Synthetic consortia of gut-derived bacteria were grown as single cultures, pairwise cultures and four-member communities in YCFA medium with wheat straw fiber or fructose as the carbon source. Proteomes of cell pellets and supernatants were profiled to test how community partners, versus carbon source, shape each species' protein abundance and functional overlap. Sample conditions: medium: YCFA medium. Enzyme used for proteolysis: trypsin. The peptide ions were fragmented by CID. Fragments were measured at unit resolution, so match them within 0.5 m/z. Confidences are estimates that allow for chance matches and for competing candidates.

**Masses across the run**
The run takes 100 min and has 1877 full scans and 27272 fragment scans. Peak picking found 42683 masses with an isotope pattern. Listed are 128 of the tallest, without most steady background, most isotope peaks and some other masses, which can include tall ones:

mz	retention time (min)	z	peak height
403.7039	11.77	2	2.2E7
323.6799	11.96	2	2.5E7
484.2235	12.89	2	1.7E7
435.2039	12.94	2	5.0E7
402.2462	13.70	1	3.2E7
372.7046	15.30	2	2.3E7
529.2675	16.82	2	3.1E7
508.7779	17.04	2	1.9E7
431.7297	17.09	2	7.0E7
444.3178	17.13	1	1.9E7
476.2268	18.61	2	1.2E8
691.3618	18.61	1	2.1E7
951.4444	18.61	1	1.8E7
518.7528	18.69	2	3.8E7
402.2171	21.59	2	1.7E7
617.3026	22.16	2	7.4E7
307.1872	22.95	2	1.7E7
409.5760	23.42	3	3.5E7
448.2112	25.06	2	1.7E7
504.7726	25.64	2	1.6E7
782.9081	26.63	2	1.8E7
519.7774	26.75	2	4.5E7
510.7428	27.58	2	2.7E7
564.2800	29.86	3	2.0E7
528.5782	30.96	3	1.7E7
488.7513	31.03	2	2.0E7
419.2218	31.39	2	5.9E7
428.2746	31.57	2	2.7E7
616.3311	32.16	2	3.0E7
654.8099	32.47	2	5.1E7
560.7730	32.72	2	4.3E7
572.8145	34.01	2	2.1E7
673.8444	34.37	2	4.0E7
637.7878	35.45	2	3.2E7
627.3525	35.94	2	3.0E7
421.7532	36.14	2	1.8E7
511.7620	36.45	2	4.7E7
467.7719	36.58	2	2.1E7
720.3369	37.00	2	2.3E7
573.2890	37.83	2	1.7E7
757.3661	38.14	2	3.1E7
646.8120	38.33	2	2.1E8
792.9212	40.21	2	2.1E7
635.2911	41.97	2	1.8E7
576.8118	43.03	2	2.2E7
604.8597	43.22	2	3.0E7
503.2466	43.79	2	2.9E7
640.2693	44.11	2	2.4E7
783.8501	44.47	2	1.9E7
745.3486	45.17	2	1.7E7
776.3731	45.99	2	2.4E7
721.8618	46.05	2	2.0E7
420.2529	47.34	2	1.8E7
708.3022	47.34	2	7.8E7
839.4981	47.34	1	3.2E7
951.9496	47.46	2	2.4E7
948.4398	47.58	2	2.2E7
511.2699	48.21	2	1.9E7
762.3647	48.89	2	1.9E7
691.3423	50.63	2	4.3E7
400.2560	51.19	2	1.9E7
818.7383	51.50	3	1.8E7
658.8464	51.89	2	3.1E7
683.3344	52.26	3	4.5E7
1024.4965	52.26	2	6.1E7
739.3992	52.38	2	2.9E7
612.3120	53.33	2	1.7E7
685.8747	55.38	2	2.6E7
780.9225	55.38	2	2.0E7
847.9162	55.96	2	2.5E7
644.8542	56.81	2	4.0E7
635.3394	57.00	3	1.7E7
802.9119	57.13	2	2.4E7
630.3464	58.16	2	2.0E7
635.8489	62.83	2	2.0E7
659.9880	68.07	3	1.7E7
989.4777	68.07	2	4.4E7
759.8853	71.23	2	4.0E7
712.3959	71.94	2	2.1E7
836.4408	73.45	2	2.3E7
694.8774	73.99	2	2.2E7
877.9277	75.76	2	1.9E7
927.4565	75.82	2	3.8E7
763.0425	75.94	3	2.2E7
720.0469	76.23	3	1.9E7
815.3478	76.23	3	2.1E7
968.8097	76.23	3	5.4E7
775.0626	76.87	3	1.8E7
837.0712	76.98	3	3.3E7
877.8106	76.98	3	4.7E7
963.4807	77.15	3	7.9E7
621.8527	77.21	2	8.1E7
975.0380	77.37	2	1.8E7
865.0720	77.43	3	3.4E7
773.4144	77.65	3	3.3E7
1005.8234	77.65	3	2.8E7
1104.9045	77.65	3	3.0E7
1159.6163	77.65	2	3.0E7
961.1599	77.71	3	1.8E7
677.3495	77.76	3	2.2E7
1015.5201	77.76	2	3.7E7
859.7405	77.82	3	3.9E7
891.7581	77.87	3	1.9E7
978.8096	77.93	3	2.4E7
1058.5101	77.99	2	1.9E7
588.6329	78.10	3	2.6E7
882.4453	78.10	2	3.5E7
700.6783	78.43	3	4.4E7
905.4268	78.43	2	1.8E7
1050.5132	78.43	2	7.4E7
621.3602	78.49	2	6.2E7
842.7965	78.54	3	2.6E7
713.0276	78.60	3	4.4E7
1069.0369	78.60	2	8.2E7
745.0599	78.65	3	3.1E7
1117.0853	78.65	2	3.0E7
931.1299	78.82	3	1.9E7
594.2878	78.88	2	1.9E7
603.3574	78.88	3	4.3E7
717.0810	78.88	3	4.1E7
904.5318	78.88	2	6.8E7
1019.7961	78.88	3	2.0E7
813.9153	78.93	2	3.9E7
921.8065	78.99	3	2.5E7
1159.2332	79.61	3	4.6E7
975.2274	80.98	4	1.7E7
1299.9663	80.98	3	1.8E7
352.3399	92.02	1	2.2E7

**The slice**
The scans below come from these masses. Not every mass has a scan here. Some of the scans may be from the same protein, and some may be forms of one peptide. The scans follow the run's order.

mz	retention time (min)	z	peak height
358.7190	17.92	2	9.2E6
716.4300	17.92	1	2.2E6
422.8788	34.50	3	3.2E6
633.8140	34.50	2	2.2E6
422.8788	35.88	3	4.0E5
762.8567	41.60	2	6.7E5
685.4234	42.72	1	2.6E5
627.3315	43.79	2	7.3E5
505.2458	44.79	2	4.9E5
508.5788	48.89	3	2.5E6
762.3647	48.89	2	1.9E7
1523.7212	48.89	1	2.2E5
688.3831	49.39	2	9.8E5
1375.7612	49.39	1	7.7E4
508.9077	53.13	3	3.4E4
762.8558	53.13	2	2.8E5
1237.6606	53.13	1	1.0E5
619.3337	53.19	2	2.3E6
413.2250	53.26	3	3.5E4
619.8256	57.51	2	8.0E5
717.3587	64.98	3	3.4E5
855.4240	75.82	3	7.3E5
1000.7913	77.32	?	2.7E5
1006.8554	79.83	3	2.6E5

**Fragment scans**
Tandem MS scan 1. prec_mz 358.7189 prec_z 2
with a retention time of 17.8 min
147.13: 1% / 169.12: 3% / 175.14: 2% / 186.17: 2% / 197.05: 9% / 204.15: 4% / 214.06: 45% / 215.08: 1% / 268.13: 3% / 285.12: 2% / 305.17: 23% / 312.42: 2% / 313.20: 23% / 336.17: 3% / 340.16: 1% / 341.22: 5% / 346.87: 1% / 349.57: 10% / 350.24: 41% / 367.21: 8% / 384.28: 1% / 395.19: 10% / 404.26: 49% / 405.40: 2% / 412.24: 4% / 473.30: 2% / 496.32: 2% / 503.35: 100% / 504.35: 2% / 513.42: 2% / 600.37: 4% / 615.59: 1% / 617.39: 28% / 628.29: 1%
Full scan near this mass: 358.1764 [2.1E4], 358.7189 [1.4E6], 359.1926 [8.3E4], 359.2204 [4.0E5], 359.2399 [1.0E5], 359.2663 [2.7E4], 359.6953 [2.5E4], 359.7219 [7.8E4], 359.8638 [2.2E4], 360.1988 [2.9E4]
Identified fragments: y1 at 147.13; b2-NH3 at 197.05; y2 at 204.15; b2 at 214.06; y3 at 305.17; b3 at 313.20; parent-H2O(2+) at 349.57; b4-NH3 at 395.19; y4 at 404.26; y4 M+1 at 405.40; b4 at 412.24; y5 at 503.35; y5 M+1 at 504.35; y6-NH3 at 600.37; y6 at 617.39
Matches: {"VNVVTGK": "99%"}
Protein: Acetyl-CoA carboxylase, carboxyltransferase component (SAMN02745229_02303, A0A1M5ZIK5, Butyrivibrio fibrisolvens)

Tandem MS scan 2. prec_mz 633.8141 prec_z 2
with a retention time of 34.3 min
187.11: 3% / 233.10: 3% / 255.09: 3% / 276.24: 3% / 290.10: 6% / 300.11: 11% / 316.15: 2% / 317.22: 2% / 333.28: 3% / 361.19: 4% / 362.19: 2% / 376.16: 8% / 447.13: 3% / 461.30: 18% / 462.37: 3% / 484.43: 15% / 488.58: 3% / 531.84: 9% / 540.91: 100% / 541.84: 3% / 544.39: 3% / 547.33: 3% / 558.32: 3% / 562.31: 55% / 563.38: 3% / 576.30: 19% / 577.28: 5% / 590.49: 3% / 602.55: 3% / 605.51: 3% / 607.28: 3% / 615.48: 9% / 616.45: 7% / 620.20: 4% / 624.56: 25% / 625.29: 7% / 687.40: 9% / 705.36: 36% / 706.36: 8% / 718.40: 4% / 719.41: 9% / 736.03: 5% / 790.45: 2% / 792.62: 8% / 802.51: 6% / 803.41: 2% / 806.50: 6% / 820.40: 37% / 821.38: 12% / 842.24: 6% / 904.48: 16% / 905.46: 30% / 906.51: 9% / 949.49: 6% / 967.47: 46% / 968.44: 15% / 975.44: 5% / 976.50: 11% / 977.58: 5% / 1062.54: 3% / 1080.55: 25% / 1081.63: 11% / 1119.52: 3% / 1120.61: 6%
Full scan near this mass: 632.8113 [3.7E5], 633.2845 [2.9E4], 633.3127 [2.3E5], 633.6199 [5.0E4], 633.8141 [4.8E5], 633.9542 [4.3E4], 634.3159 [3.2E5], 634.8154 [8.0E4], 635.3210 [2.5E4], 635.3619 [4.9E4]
Identified fragments: b2 at 187.11; y2 at 276.24; b3 at 300.11; b4 at 447.13; y4 at 461.30; y4 M+1 at 462.37; y8(2+) at 484.43; y9-H2O(2+) at 531.84; y9(2+) at 540.91; b5-H2O at 544.39; y5-H2O at 558.32; b5 at 562.31; b5 M+1 at 563.38; y5 at 576.30; y5 M+1 at 577.28; y10(2+) at 590.49; y6-H2O at 687.40; y6 at 705.36; y6 M+1 at 706.36; b7 at 806.50; y7 at 820.40; y7 M+1 at 821.38; y8-H2O at 949.49; y8 at 967.47; y8 M+1 at 968.44; y9-H2O at 1062.54; y9 at 1080.55; y9 M+1 at 1081.63; b10 at 1120.61
Matches: {"SVLFDEN[Deamidated]GKEK": "99%"}
Protein: Acetyl-CoA carboxylase, carboxyltransferase component (SAMN02745229_02303, A0A1M5ZIK5, Butyrivibrio fibrisolvens)

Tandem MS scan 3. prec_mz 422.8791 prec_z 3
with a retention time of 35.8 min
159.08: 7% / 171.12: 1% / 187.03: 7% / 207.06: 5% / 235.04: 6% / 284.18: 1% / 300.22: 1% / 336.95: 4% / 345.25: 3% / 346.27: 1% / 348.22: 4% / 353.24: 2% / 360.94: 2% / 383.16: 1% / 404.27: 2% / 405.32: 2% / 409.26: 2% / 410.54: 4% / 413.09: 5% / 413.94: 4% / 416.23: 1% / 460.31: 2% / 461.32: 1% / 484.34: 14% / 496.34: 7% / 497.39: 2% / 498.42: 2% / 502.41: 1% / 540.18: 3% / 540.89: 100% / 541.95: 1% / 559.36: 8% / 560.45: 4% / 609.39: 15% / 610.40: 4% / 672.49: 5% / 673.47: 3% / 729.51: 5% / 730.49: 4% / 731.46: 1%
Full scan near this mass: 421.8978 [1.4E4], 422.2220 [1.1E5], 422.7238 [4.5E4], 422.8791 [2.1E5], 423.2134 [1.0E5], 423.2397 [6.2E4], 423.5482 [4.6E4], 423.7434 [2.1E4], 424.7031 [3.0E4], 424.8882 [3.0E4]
Same neutral mass as scan 2, in a different charge state. The peaks in common include that scan's b2, y8(2+) and y9(2+).
Identified fragments: a2 at 159.08; b2 at 187.03; y3 at 404.27; y8(2+) at 484.34; b9(2+) at 496.34; y9(2+) at 540.89; y5-NH3 at 559.36
Matches: {"SVLFDEN[Deamidated]GKEK": "95%"}
Protein: Acetyl-CoA carboxylase, carboxyltransferase component (SAMN02745229_02303, A0A1M5ZIK5, Butyrivibrio fibrisolvens)

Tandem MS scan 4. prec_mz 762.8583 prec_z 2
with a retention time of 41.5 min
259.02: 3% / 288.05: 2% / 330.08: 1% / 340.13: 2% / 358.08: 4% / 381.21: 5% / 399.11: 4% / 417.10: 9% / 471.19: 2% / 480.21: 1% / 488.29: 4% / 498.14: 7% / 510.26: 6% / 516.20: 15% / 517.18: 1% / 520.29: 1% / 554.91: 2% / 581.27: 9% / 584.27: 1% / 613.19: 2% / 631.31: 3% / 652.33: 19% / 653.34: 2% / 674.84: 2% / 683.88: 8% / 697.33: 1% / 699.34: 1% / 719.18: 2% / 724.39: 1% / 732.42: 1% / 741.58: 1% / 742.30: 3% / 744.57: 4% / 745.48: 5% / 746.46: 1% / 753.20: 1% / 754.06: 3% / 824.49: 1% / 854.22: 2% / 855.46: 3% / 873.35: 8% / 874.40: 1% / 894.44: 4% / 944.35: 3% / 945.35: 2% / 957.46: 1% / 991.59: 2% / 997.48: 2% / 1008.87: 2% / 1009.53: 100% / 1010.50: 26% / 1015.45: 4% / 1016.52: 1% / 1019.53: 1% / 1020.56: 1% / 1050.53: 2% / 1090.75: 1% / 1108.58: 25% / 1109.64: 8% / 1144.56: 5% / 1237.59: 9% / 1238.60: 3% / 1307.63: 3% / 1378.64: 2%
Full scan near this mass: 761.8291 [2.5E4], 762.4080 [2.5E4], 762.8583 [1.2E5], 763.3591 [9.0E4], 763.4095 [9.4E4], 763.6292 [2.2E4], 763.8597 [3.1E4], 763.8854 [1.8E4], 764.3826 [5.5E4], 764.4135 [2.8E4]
Identified fragments: b3 at 288.05; y3 at 381.21; b4-H2O at 399.11; b4 at 417.10; a5 at 488.29; b5-H2O at 498.14; y4 at 510.26; b5 at 516.20; b5 M+1 at 517.18; y10(2+) at 554.91; y5 at 581.27; b6-H2O at 613.19; b6 at 631.31; y6 at 652.33; y6 M+1 at 653.34; y12(2+) at 683.88; b7-H2O at 742.30; parent-H2O(2+) at 754.06; b8-H2O at 855.46; b8 at 873.35; b8 M+1 at 874.40; y8 at 894.44; b9 at 944.35; b9 M+1 at 945.35; y9-H2O at 991.59; b10-H2O at 997.48; y9 at 1009.53; y9 M+1 at 1010.50; b10 at 1015.45; b10 M+1 at 1016.52; y10 at 1108.58; y10 M+1 at 1109.64; b11 at 1144.56; y11 at 1237.59; y11 M+1 at 1238.60; b12 at 1307.63; b13 at 1378.64
Matches: {"SAEEVN[Deamidated]EIAAEYAK": "99%"}
Protein: Acetyl-CoA carboxylase, carboxyltransferase component (SAMN02745229_02303, A0A1M5ZIK5, Butyrivibrio fibrisolvens)

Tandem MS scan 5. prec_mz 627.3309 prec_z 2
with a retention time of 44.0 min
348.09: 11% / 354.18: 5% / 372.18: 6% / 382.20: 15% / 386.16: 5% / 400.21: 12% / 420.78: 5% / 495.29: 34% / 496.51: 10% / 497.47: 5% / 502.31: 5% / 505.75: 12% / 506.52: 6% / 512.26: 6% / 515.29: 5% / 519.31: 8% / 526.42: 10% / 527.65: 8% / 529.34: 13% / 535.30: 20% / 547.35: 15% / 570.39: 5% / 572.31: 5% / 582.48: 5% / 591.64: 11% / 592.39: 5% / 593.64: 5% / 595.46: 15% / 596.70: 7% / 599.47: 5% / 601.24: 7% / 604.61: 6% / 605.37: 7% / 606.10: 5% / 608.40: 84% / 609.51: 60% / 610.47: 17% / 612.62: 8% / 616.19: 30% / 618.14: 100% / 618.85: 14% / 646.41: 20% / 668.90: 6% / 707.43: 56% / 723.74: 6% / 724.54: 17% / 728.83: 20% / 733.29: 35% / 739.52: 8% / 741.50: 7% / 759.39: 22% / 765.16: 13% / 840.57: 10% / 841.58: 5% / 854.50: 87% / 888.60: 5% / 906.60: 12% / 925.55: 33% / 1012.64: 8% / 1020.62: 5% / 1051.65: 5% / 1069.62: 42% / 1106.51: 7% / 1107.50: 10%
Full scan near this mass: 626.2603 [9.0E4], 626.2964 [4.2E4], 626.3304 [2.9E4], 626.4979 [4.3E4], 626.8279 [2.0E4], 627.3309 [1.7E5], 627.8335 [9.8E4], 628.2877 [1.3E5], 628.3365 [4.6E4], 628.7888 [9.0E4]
Identified fragments: a5 at 372.18; b5-H2O at 382.20; b5 at 400.21; y4 at 495.29; a6 at 519.31; y10-H2O(2+) at 526.42; b6-H2O at 529.34; y10(2+) at 535.30; b6 at 547.35; y5 at 608.40; parent-H2O(2+) at 618.14; b7 at 646.41; y6 at 707.43; b8-H2O at 741.50; b8 at 759.39; y7 at 854.50; b9-H2O at 888.60; b9 at 906.60; y8 at 925.55; y9 at 1012.64; b10 at 1020.62; y10-H2O at 1051.65; y10 at 1069.62; b11 at 1107.50
Matches: {"ALGSAFVIM[Oxidation]NSK": "99%"}
Protein: Acetyl-CoA carboxylase, carboxyltransferase component (SAMN02745229_02303, A0A1M5ZIK5, Butyrivibrio fibrisolvens)

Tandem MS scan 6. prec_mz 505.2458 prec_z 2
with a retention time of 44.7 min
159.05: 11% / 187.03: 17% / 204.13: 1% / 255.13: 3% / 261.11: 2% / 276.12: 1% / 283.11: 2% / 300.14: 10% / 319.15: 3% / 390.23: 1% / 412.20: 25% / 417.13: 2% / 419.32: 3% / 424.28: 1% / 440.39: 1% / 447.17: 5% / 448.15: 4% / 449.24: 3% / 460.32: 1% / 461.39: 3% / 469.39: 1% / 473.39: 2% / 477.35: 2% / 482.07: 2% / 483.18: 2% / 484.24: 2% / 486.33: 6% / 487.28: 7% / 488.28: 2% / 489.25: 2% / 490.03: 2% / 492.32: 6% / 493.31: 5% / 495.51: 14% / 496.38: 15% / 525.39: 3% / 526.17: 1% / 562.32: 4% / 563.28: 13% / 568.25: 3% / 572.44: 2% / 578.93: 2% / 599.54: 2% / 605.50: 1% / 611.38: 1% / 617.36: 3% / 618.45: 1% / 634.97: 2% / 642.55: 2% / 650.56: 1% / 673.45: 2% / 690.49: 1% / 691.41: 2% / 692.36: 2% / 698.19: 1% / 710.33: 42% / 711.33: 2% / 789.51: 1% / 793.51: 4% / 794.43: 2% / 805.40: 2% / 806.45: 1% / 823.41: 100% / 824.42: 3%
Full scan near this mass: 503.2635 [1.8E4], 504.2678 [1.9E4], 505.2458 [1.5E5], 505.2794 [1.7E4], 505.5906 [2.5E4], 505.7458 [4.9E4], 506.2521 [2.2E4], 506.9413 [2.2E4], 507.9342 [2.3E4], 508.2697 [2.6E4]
Compared with scan 2, the neutral mass is about 257.14 Da lighter. Shared peaks include that scan's b2, b3, b4 and b5. Shifted by that mass, divided by the ion's charge: that scan's y5 to 319.15 (y3 here), y7 to 563.28 (y5 here), y8 to 710.33 (y6 here), y9 to 823.41 (y7 here), y9(2+) to 412.20 (y7(2+) here).
Identified fragments: a2 at 159.05; b2 at 187.03; b3 at 300.14; y3 at 319.15; y7(2+) at 412.20; a4 at 419.32; b4 at 447.17; parent-H2O(2+) at 496.38; b5 at 562.32; y5 at 563.28; y6 at 710.33; y6 M+1 at 711.33; y7 at 823.41; y7 M+1 at 824.42
Matches: {"SVLFDEN[Deamidated]GK": "99%"}
Protein: Acetyl-CoA carboxylase, carboxyltransferase component (SAMN02745229_02303, A0A1M5ZIK5, Butyrivibrio fibrisolvens)

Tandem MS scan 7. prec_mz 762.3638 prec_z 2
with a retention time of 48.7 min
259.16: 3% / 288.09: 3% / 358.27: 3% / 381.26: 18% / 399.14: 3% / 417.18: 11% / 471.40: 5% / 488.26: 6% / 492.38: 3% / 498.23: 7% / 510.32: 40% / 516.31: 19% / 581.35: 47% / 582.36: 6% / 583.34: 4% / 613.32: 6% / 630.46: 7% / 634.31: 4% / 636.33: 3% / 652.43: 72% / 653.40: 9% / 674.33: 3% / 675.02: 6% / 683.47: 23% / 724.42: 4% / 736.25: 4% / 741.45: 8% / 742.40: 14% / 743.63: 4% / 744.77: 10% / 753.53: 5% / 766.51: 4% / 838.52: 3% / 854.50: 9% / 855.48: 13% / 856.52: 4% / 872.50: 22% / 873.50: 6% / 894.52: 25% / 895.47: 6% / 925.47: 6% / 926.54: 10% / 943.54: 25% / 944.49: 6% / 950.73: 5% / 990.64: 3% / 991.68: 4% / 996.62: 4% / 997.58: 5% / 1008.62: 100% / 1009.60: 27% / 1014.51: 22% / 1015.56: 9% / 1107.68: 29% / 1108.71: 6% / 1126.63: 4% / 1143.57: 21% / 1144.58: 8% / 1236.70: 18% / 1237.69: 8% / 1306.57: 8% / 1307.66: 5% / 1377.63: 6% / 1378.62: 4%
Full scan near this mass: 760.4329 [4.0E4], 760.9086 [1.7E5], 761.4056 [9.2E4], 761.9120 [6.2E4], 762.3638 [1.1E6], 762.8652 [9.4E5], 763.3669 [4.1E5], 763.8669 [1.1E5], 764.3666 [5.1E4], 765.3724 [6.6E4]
Relative to scan 4, the neutral mass is about 0.99 Da lighter. Shared peaks include scan 4's b4, b5, y3, y4, y5, y6, y8 and y12(2+).
Identified fragments: b3 at 288.09; y3 at 381.26; b4-H2O at 399.14; b4 at 417.18; a5 at 488.26; y4-H2O at 492.38; b5-H2O at 498.23; y4 at 510.32; b5 at 516.31; y5 at 581.35; y5 M+1 at 582.36; b6-NH3 at 613.32; b6 at 630.46; y6-H2O at 634.31; y6 at 652.43; y6 M+1 at 653.40; y12(2+) at 683.47; b7-H2O at 741.45; b7-NH3 at 742.40; parent-H2O(2+) at 753.53; b8-H2O at 854.50; b8-NH3 at 855.48; b8-NH3 M+1 at 856.52; b8 at 872.50; b8 M+1 at 873.50; y8 at 894.52; y8 M+1 at 895.47; b9-H2O at 925.47; b9-NH3 at 926.54; b9 at 943.54; b9 M+1 at 944.49; y9-H2O at 990.64; b10-H2O at 996.62; b10-NH3 at 997.58; y9 at 1008.62; y9 M+1 at 1009.60; b10 at 1014.51; b10 M+1 at 1015.56; y10 at 1107.68; y10 M+1 at 1108.71; b11-NH3 at 1126.63; b11 at 1143.57; b11 M+1 at 1144.58; y11 at 1236.70; y11 M+1 at 1237.69; b12 at 1306.57; b12 M+1 at 1307.66; b13 at 1377.63; b13 M+1 at 1378.62
Matches: {"SAEEVNEIAAEYAK": "99%"}
Protein: Acetyl-CoA carboxylase, carboxyltransferase component (SAMN02745229_02303, A0A1M5ZIK5, Butyrivibrio fibrisolvens)

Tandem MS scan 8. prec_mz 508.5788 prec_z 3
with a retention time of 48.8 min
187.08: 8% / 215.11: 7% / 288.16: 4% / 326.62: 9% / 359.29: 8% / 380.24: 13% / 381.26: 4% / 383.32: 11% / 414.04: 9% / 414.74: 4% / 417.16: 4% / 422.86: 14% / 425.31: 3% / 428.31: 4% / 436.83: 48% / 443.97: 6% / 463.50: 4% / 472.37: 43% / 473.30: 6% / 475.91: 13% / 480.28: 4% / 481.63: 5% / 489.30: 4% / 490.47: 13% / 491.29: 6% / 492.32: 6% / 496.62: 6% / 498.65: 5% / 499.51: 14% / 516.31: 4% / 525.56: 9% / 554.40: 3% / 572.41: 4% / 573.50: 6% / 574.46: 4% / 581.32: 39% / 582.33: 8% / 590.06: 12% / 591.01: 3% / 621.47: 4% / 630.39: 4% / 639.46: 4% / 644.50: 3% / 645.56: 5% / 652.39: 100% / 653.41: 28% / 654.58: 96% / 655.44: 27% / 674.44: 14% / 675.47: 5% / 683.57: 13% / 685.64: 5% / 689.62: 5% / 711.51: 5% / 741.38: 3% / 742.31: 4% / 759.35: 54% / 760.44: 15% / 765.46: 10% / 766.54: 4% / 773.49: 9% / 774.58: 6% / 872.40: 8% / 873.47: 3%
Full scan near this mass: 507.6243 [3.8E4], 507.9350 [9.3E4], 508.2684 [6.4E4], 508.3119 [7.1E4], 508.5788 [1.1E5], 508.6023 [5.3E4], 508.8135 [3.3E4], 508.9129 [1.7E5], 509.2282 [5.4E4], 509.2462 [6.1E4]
The same neutral mass as scan 7, at another charge and at about the same time. Shared peaks include scan 7's b3, b4, b5, b6, b8, y5, y6 and y12(2+).
Identified fragments: b3 at 288.16; y6(2+) at 326.62; b7(2+) at 380.24; y7(2+) at 383.32; b4 at 417.16; b8(2+) at 436.83; b9(2+) at 472.37; y4-H2O at 492.32; b5 at 516.31; y10(2+) at 554.40; b11(2+) at 572.41; y5 at 581.32; y5 M+1 at 582.33; b6 at 630.39; y6 at 652.39; y6 M+1 at 653.41; y12-H2O(2+) at 674.44; y12(2+) at 683.57; b7-H2O at 741.38; b7 at 759.35; b7 M+1 at 760.44; y7 at 765.46; y7 M+1 at 766.54; b8 at 872.40; b8 M+1 at 873.47
Matches: {"SAEEVNEIAAEYAK": "99%"}
Protein: Acetyl-CoA carboxylase, carboxyltransferase component (SAMN02745229_02303, A0A1M5ZIK5, Butyrivibrio fibrisolvens)

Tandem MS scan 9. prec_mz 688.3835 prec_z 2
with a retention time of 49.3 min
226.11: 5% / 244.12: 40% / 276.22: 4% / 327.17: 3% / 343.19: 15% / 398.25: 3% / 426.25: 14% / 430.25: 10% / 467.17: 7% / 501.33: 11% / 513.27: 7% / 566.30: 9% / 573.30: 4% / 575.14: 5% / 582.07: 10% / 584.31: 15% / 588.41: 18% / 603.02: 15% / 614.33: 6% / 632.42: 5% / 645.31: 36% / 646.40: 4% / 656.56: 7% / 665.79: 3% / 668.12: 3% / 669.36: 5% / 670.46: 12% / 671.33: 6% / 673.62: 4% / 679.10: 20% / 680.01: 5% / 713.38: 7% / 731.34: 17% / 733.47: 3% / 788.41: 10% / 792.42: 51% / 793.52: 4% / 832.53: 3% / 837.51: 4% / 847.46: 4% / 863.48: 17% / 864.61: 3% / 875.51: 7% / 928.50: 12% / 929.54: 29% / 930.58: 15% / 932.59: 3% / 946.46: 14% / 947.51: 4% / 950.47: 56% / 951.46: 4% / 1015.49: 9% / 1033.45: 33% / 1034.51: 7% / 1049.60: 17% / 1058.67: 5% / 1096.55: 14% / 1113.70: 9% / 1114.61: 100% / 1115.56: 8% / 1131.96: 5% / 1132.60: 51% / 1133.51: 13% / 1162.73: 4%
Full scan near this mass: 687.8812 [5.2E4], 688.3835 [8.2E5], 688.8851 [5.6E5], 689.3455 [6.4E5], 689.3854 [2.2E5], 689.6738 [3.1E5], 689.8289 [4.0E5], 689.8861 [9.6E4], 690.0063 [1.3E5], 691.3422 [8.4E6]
Identified fragments: y2-H2O at 226.11; y2 at 244.12; b4 at 327.17; y3 at 343.19; a5 at 398.25; b5 at 426.25; y4 at 430.25; y5 at 501.33; b6 at 513.27; b7-H2O at 566.30; y12(2+) at 582.07; b7 at 584.31; y6 at 588.41; y7 at 645.31; y7 M+1 at 646.40; b8-H2O at 713.38; b8 at 731.34; b9 at 788.41; y8 at 792.42; y8 M+1 at 793.52; a10 at 847.46; y9 at 863.48; y9 M+1 at 864.61; b10 at 875.51; b11-H2O at 928.50; y10-H2O at 932.59; b11 at 946.46; b11 M+1 at 947.51; y10 at 950.47; y10 M+1 at 951.46; b12-H2O at 1015.49; b12 at 1033.45; b12 M+1 at 1034.51; y11 at 1049.60; b13-H2O at 1114.61; b13-H2O M+1 at 1115.56; b13 at 1132.60; b13 M+1 at 1133.51; y12 at 1162.73
Matches: {"AAALVSAFGSASVPK": "99%"}
Protein: Acetyl-CoA carboxylase, carboxyltransferase component (SAMN02745229_02303, A0A1M5ZIK5, Butyrivibrio fibrisolvens)

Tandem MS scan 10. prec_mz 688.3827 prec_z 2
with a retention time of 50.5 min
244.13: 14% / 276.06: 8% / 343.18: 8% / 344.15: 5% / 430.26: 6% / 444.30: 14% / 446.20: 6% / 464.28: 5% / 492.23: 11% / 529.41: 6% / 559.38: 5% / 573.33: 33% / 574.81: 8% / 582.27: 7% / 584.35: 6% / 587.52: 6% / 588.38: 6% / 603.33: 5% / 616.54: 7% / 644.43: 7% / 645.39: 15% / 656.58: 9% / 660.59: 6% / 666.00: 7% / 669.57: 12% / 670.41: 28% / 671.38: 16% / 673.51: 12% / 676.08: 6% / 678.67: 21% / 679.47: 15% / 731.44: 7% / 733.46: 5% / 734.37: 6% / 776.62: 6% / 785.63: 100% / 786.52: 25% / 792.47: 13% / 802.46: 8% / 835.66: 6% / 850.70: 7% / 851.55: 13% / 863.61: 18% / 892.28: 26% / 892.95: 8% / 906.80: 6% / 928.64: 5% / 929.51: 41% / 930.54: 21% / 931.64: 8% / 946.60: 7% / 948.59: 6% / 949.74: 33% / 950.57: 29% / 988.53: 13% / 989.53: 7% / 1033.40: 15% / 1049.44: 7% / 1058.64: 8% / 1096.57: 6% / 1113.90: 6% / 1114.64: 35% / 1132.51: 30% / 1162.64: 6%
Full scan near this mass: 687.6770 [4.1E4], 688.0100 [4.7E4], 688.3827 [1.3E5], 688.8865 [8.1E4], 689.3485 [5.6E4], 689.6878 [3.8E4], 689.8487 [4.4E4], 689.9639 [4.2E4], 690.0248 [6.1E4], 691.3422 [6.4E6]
Same precursor as scan 9. The peaks in common include scan 9's y3, y4, y6, y7, y8, y9, y11 and y12.
Identified fragments: y2 at 244.13; y3 at 343.18; y4 at 430.26; b7 at 584.35; y6 at 588.38; y7 at 645.39; b8 at 731.44; y8 at 792.47; y9 at 863.61; b11-H2O at 928.64; b11 at 946.60; b12 at 1033.40; y11 at 1049.44; b13-H2O at 1114.64; b13 at 1132.51; y12 at 1162.64
Matches: {"AAALVSAFGSASVPK": "99%"}
Protein: Acetyl-CoA carboxylase, carboxyltransferase component (SAMN02745229_02303, A0A1M5ZIK5, Butyrivibrio fibrisolvens)

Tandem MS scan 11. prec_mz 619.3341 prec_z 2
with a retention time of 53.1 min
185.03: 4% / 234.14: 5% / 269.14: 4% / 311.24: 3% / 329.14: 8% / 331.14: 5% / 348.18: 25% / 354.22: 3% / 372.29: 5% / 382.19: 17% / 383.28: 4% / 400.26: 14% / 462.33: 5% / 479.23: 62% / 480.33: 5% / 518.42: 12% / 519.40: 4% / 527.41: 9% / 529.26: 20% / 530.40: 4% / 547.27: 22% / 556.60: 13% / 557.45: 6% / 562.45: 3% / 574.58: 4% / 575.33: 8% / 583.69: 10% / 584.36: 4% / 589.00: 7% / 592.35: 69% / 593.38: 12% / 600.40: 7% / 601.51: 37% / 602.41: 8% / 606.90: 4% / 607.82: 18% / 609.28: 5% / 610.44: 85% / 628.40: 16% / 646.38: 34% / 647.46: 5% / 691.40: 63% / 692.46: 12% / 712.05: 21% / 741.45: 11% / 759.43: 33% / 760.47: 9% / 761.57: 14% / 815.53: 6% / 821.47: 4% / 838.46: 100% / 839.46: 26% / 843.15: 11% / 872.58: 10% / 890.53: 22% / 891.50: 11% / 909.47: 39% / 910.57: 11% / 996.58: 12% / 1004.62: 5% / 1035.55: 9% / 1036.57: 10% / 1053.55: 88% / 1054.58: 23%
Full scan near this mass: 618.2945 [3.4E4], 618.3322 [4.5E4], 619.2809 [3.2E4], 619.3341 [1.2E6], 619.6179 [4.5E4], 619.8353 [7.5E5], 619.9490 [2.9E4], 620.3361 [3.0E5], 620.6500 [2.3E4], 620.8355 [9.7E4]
Compared with scan 5, the neutral mass is about 15.99 Da lighter. Shared peaks include scan 5's b5, b6, b7 and b8. Shifted by that mass: scan 5's b9 to 890.53, b10 to 1004.62, y4 to 479.23, y5 to 592.35, y6 to 691.40.
Identified fragments: b2 at 185.03; y2 at 234.14; b4-H2O at 311.24; b4 at 329.14; y3-NH3 at 331.14; y3 at 348.18; a5 at 372.29; b5-H2O at 382.19; b5-H2O M+1 at 383.28; b5 at 400.26; y4 at 479.23; y4 M+1 at 480.33; y10-H2O(2+) at 518.42; y10(2+) at 527.41; b6-H2O at 529.26; b6-H2O M+1 at 530.40; b6 at 547.27; y5-NH3 at 575.33; y5 at 592.35; y5 M+1 at 593.38; parent-H2O(2+) at 610.44; b7-H2O at 628.40; b7 at 646.38; b7 M+1 at 647.46; y6 at 691.40; y6 M+1 at 692.46; b8-H2O at 741.45; b8 at 759.43; b8 M+1 at 760.47; y7-NH3 at 821.47; y7 at 838.46; y7 M+1 at 839.46; b9 at 890.53; y8 at 909.47; y8 M+1 at 910.57; y9 at 996.58; b10 at 1004.62; y10-H2O at 1035.55; y10-NH3 at 1036.57; y10 at 1053.55; y10 M+1 at 1054.58
Matches: {"ALGSAFVIMNSK": "99%"}
Protein: Acetyl-CoA carboxylase, carboxyltransferase component (SAMN02745229_02303, A0A1M5ZIK5, Butyrivibrio fibrisolvens)

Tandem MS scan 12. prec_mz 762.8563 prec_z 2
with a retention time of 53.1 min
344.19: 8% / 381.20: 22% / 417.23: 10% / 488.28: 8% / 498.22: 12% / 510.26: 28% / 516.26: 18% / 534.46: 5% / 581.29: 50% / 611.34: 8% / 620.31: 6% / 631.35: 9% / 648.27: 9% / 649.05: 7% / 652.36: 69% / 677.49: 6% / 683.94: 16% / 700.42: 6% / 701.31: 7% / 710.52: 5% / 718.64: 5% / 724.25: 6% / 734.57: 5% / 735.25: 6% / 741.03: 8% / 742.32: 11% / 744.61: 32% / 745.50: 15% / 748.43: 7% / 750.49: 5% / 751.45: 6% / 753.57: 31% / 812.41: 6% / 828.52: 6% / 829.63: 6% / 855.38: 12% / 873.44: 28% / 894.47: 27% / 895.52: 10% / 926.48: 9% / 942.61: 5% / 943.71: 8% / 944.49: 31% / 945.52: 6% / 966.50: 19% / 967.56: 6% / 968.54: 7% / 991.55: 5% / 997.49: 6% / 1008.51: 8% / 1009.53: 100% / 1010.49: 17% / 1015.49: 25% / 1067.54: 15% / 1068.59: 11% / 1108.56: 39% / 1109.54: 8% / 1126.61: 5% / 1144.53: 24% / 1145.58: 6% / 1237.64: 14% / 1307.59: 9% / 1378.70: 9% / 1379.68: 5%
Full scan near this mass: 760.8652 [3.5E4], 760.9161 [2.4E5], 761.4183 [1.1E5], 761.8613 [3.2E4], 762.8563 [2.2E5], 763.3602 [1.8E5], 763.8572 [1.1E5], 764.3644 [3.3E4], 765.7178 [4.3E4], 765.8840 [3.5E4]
Same precursor as scan 4, but 12 min later. Shared peaks include that scan's y4, y5, y6, y8, y9, y10, y11 and y12(2+).
Identified fragments: y3 at 381.20; b4 at 417.23; a5 at 488.28; b5-H2O at 498.22; y4 at 510.26; b5 at 516.26; y5 at 581.29; b6 at 631.35; y6 at 652.36; y12(2+) at 683.94; b7-H2O at 742.32; y7-NH3 at 748.43; parent-H2O(2+) at 753.57; b8-H2O at 855.38; b8 at 873.44; y8 at 894.47; y8 M+1 at 895.52; b9-H2O at 926.48; b9 at 944.49; b9 M+1 at 945.52; y9-H2O at 991.55; b10-H2O at 997.49; y9 at 1009.53; y9 M+1 at 1010.49; b10 at 1015.49; y10 at 1108.56; y10 M+1 at 1109.54; b11-H2O at 1126.61; b11 at 1144.53; b11 M+1 at 1145.58; y11 at 1237.64; b12 at 1307.59; b13 at 1378.70; b13 M+1 at 1379.68
Matches: {"SAEEVN[Deamidated]EIAAEYAK": "99%"}
Protein: Acetyl-CoA carboxylase, carboxyltransferase component (SAMN02745229_02303, A0A1M5ZIK5, Butyrivibrio fibrisolvens)

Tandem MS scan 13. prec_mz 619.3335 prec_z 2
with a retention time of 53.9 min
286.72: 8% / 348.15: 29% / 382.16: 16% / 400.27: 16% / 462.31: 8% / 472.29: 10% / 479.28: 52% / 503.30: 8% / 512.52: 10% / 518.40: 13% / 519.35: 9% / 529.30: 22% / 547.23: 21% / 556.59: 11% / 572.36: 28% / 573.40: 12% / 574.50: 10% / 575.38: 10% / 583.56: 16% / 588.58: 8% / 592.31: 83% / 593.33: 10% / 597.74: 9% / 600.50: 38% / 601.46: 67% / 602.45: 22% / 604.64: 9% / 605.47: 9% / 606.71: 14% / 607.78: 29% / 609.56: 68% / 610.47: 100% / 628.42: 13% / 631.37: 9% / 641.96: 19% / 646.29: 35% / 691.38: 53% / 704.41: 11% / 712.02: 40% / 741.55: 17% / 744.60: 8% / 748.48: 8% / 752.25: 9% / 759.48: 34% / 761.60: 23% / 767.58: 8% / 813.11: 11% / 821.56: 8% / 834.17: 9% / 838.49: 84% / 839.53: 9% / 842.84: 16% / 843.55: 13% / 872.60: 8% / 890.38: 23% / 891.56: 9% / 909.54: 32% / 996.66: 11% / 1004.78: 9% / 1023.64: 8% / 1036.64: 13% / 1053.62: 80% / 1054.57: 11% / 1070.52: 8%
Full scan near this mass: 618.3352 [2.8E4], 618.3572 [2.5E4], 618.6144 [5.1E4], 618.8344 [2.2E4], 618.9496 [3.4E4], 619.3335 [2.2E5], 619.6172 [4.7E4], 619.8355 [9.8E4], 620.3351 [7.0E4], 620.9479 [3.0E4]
The same precursor as scan 11. Recurring here: that scan's y3, y4, y5, y6, y7, y8, y9 and y10.
Identified fragments: y3 at 348.15; b5-H2O at 382.16; b5 at 400.27; y4 at 479.28; b6-H2O at 529.30; b6 at 547.23; y5 at 592.31; y5 M+1 at 593.33; parent-H2O(2+) at 610.47; b7-H2O at 628.42; b7 at 646.29; y6 at 691.38; b8 at 759.48; y7-NH3 at 821.56; y7 at 838.49; y7 M+1 at 839.53; b9-H2O at 872.60; y8 at 909.54; y9 at 996.66; y10 at 1053.62; y10 M+1 at 1054.57
Matches: {"ALGSAFVIMNSK": "99%"}
Protein: Acetyl-CoA carboxylase, carboxyltransferase component (SAMN02745229_02303, A0A1M5ZIK5, Butyrivibrio fibrisolvens)

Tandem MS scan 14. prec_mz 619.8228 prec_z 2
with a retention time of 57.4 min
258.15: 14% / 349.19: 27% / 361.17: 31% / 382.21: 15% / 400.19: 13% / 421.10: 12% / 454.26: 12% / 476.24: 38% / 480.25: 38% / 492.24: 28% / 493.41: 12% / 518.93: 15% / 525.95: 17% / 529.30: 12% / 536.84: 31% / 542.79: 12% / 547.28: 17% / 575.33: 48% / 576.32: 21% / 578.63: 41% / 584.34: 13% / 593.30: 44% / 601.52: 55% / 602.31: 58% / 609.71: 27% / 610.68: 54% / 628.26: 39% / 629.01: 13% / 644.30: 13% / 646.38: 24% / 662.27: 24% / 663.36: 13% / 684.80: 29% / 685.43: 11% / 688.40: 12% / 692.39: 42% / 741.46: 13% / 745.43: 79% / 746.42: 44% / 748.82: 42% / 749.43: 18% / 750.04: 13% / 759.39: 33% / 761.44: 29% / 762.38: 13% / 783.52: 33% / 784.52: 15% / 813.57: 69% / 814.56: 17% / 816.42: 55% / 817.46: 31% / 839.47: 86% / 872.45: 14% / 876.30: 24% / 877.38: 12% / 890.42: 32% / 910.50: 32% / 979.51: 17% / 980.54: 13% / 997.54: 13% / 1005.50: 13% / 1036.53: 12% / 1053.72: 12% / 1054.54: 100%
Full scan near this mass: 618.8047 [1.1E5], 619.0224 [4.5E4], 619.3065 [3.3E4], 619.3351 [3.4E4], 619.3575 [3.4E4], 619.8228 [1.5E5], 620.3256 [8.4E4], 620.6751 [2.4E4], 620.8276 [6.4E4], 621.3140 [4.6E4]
Compared with scan 11, this peptide measures about 0.98 Da heavier. The peaks in common include scan 11's b5, b6, b7, b8 and b9.
Identified fragments: y3 at 349.19; b5-H2O at 382.21; b5 at 400.19; y4 at 480.25; b6-H2O at 529.30; b6 at 547.28; y11(2+) at 584.34; y5 at 593.30; parent-H2O(2+) at 610.68; b7 at 646.38; y6 at 692.39; b8-H2O at 741.46; b8 at 759.39; y7 at 839.47; b9-H2O at 872.45; b9 at 890.42; y8 at 910.50; y9-H2O at 979.51; y9 at 997.54; b10 at 1005.50; y10-H2O at 1036.53; y10 at 1054.54
Matches: {"ALGSAFVIMN[Deamidated]SK": "98%"}
Protein: Acetyl-CoA carboxylase, carboxyltransferase component (SAMN02745229_02303, A0A1M5ZIK5, Butyrivibrio fibrisolvens)

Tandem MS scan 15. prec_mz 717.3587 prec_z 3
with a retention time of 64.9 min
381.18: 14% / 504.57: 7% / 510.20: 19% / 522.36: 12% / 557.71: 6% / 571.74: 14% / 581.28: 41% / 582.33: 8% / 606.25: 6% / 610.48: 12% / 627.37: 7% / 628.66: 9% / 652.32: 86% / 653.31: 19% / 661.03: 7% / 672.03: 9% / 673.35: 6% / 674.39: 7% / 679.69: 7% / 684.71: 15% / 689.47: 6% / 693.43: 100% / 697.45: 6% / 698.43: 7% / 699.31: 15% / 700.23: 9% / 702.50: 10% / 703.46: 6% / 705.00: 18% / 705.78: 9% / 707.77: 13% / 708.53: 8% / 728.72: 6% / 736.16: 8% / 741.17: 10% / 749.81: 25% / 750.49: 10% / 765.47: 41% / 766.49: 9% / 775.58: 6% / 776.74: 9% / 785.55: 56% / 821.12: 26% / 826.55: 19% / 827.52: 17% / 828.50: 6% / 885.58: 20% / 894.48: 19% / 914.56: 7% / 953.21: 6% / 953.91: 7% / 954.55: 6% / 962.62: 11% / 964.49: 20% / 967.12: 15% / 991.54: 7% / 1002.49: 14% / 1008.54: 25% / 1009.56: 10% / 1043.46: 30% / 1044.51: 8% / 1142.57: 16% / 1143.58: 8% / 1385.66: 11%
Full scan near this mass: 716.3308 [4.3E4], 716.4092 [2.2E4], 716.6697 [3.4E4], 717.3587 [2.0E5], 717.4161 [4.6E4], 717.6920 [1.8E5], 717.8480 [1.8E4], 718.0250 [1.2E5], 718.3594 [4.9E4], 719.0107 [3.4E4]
Compared with scan 8, this peptide measures about 626.34 Da heavier. Shared peaks include that scan's y5, y6 and y7. Moved by the same mass, divided by the ion's charge: scan 8's b3 to 914.56 (b9 here), b4 to 1043.46 (b10 here), b5 to 1142.57 (b11 here), b7 to 1385.66 (b13 here), b7(2+) to 693.43 (b13(2+) here).
Identified fragments: y3 at 381.18; y4 at 510.20; b10(2+) at 522.36; b11(2+) at 571.74; y5 at 581.28; y5 M+1 at 582.33; b6 at 627.37; b12(2+) at 628.66; y6 at 652.32; y6 M+1 at 653.31; y12-H2O(2+) at 674.39; y19(3+) at 679.69; b13(2+) at 693.43; b14(2+) at 749.81; y7 at 765.47; y7 M+1 at 766.49; b15(2+) at 785.55; b16(2+) at 821.12; b17(2+) at 885.58; y8 at 894.48; b9 at 914.56; y18(2+) at 962.62; b18(2+) at 967.12; y9-NH3 at 991.54; b19(2+) at 1002.49; y9 at 1008.54; y9 M+1 at 1009.56; b10 at 1043.46; b10 M+1 at 1044.51; b11 at 1142.57; b11 M+1 at 1143.58; b13 at 1385.66
Matches: {"IIGDGK[Carbamyl]SAEEVNEIAAEYAK": "75%"}
Protein: Acetyl-CoA carboxylase, carboxyltransferase component (SAMN02745229_02303, A0A1M5ZIK5, Butyrivibrio fibrisolvens), if the peptide is right

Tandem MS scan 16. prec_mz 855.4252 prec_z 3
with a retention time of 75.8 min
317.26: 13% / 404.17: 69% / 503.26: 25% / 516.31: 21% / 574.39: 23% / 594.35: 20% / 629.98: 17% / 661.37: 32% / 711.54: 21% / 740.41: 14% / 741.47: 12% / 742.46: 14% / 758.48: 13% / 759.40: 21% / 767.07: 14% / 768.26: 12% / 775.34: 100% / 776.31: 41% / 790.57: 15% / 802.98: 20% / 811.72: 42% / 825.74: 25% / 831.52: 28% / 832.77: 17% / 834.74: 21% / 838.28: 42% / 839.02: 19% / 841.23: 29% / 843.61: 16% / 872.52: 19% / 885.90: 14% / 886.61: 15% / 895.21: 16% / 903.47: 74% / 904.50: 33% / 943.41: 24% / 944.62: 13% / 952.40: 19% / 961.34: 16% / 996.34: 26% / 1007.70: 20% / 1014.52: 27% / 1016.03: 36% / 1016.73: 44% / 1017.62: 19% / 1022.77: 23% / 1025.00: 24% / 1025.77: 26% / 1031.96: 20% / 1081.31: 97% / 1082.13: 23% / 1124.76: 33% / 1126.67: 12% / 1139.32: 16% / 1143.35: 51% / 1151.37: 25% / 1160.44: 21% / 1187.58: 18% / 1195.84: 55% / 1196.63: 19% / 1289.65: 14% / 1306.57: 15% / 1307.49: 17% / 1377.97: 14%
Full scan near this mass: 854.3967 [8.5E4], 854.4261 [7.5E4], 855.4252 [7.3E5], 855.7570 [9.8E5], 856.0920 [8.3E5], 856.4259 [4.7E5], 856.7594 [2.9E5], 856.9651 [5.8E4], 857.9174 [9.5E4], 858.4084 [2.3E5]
Compared with scan 8, this peptide measures about 1040.54 Da heavier. Recurring here: scan 8's b5, b7 and b8.
Identified fragments: y3 at 317.26; y4 at 404.17; y5 at 503.26; b5 at 516.31; y6 at 574.39; y11(2+) at 594.35; y12(2+) at 629.98; y7 at 661.37; y13(2+) at 711.54; b7 at 759.40; y8 at 775.34; y8 M+1 at 776.31; y15(2+) at 811.72; b15(2+) at 831.52; b8 at 872.52; y9 at 903.47; y9 M+1 at 904.50; b9 at 943.41; b17(2+) at 952.40; b18(2+) or b10-H2O at 996.34; b10 at 1014.52; y10 at 1016.73; y10 M+1 at 1017.62; y19(2+) at 1025.00; b19(2+) at 1031.96; b20(2+) at 1081.31; b21(2+) at 1124.76; y21(2+) at 1139.32; b11 at 1143.35; b22(2+) at 1160.44; y11 at 1187.58; b23(2+) at 1195.84; b12 at 1306.57
Matches: {"SAEEVNEIAAEYAK[Carbamyl]LQNSAVSAAR": "90%"}
Protein: Acetyl-CoA carboxylase, carboxyltransferase component (SAMN02745229_02303, A0A1M5ZIK5, Butyrivibrio fibrisolvens)

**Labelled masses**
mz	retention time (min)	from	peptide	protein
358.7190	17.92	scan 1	VNVVTGK	Acetyl-CoA carboxylase, carboxyltransferase component (A0A1M5ZIK5)
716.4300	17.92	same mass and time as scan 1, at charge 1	VNVVTGK	Acetyl-CoA carboxylase, carboxyltransferase component (A0A1M5ZIK5)
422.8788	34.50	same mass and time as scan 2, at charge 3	SVLFDEN[Deamidated]GKEK	Acetyl-CoA carboxylase, carboxyltransferase component (A0A1M5ZIK5)
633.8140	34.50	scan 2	SVLFDEN[Deamidated]GKEK	Acetyl-CoA carboxylase, carboxyltransferase component (A0A1M5ZIK5)
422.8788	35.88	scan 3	SVLFDEN[Deamidated]GKEK	Acetyl-CoA carboxylase, carboxyltransferase component (A0A1M5ZIK5)
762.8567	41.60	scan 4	SAEEVN[Deamidated]EIAAEYAK	Acetyl-CoA carboxylase, carboxyltransferase component (A0A1M5ZIK5)
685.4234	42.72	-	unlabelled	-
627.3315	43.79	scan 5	ALGSAFVIM[Oxidation]NSK	Acetyl-CoA carboxylase, carboxyltransferase component (A0A1M5ZIK5)
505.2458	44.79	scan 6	SVLFDEN[Deamidated]GK	Acetyl-CoA carboxylase, carboxyltransferase component (A0A1M5ZIK5)
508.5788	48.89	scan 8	SAEEVNEIAAEYAK	Acetyl-CoA carboxylase, carboxyltransferase component (A0A1M5ZIK5)
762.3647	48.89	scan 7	SAEEVNEIAAEYAK	Acetyl-CoA carboxylase, carboxyltransferase component (A0A1M5ZIK5)
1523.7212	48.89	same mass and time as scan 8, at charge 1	SAEEVNEIAAEYAK	Acetyl-CoA carboxylase, carboxyltransferase component (A0A1M5ZIK5)
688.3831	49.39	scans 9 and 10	AAALVSAFGSASVPK	Acetyl-CoA carboxylase, carboxyltransferase component (A0A1M5ZIK5)
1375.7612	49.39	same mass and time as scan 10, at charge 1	AAALVSAFGSASVPK	Acetyl-CoA carboxylase, carboxyltransferase component (A0A1M5ZIK5)
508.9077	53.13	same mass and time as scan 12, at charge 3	SAEEVN[Deamidated]EIAAEYAK	Acetyl-CoA carboxylase, carboxyltransferase component (A0A1M5ZIK5)
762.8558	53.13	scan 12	SAEEVN[Deamidated]EIAAEYAK	Acetyl-CoA carboxylase, carboxyltransferase component (A0A1M5ZIK5)
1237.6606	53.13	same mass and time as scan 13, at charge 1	ALGSAFVIMNSK	Acetyl-CoA carboxylase, carboxyltransferase component (A0A1M5ZIK5)
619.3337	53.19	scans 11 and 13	ALGSAFVIMNSK	Acetyl-CoA carboxylase, carboxyltransferase component (A0A1M5ZIK5)
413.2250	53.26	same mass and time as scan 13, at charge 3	ALGSAFVIMNSK	Acetyl-CoA carboxylase, carboxyltransferase component (A0A1M5ZIK5)
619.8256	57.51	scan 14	ALGSAFVIMN[Deamidated]SK	Acetyl-CoA carboxylase, carboxyltransferase component (A0A1M5ZIK5)
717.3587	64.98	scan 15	IIGDGK[Carbamyl]SAEEVNEIAAEYAK (uncertain)	Acetyl-CoA carboxylase, carboxyltransferase component (A0A1M5ZIK5), if the peptide is right
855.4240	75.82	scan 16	SAEEVNEIAAEYAK[Carbamyl]LQNSAVSAAR	Acetyl-CoA carboxylase, carboxyltransferase component (A0A1M5ZIK5)
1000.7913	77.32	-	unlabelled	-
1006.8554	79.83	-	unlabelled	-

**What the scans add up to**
- Scans 1, 2, 3, 4, 5, 6, 7, 8, 9, 10, 11, 12, 13, 14 and 16: 7 peptides of Acetyl-CoA carboxylase, carboxyltransferase component (SAMN02745229_02303, A0A1M5ZIK5, Butyrivibrio fibrisolvens). These scans cover residues 287-297, 349-382 and 411-434 of its 473 residues. Scan 15 may belong here too.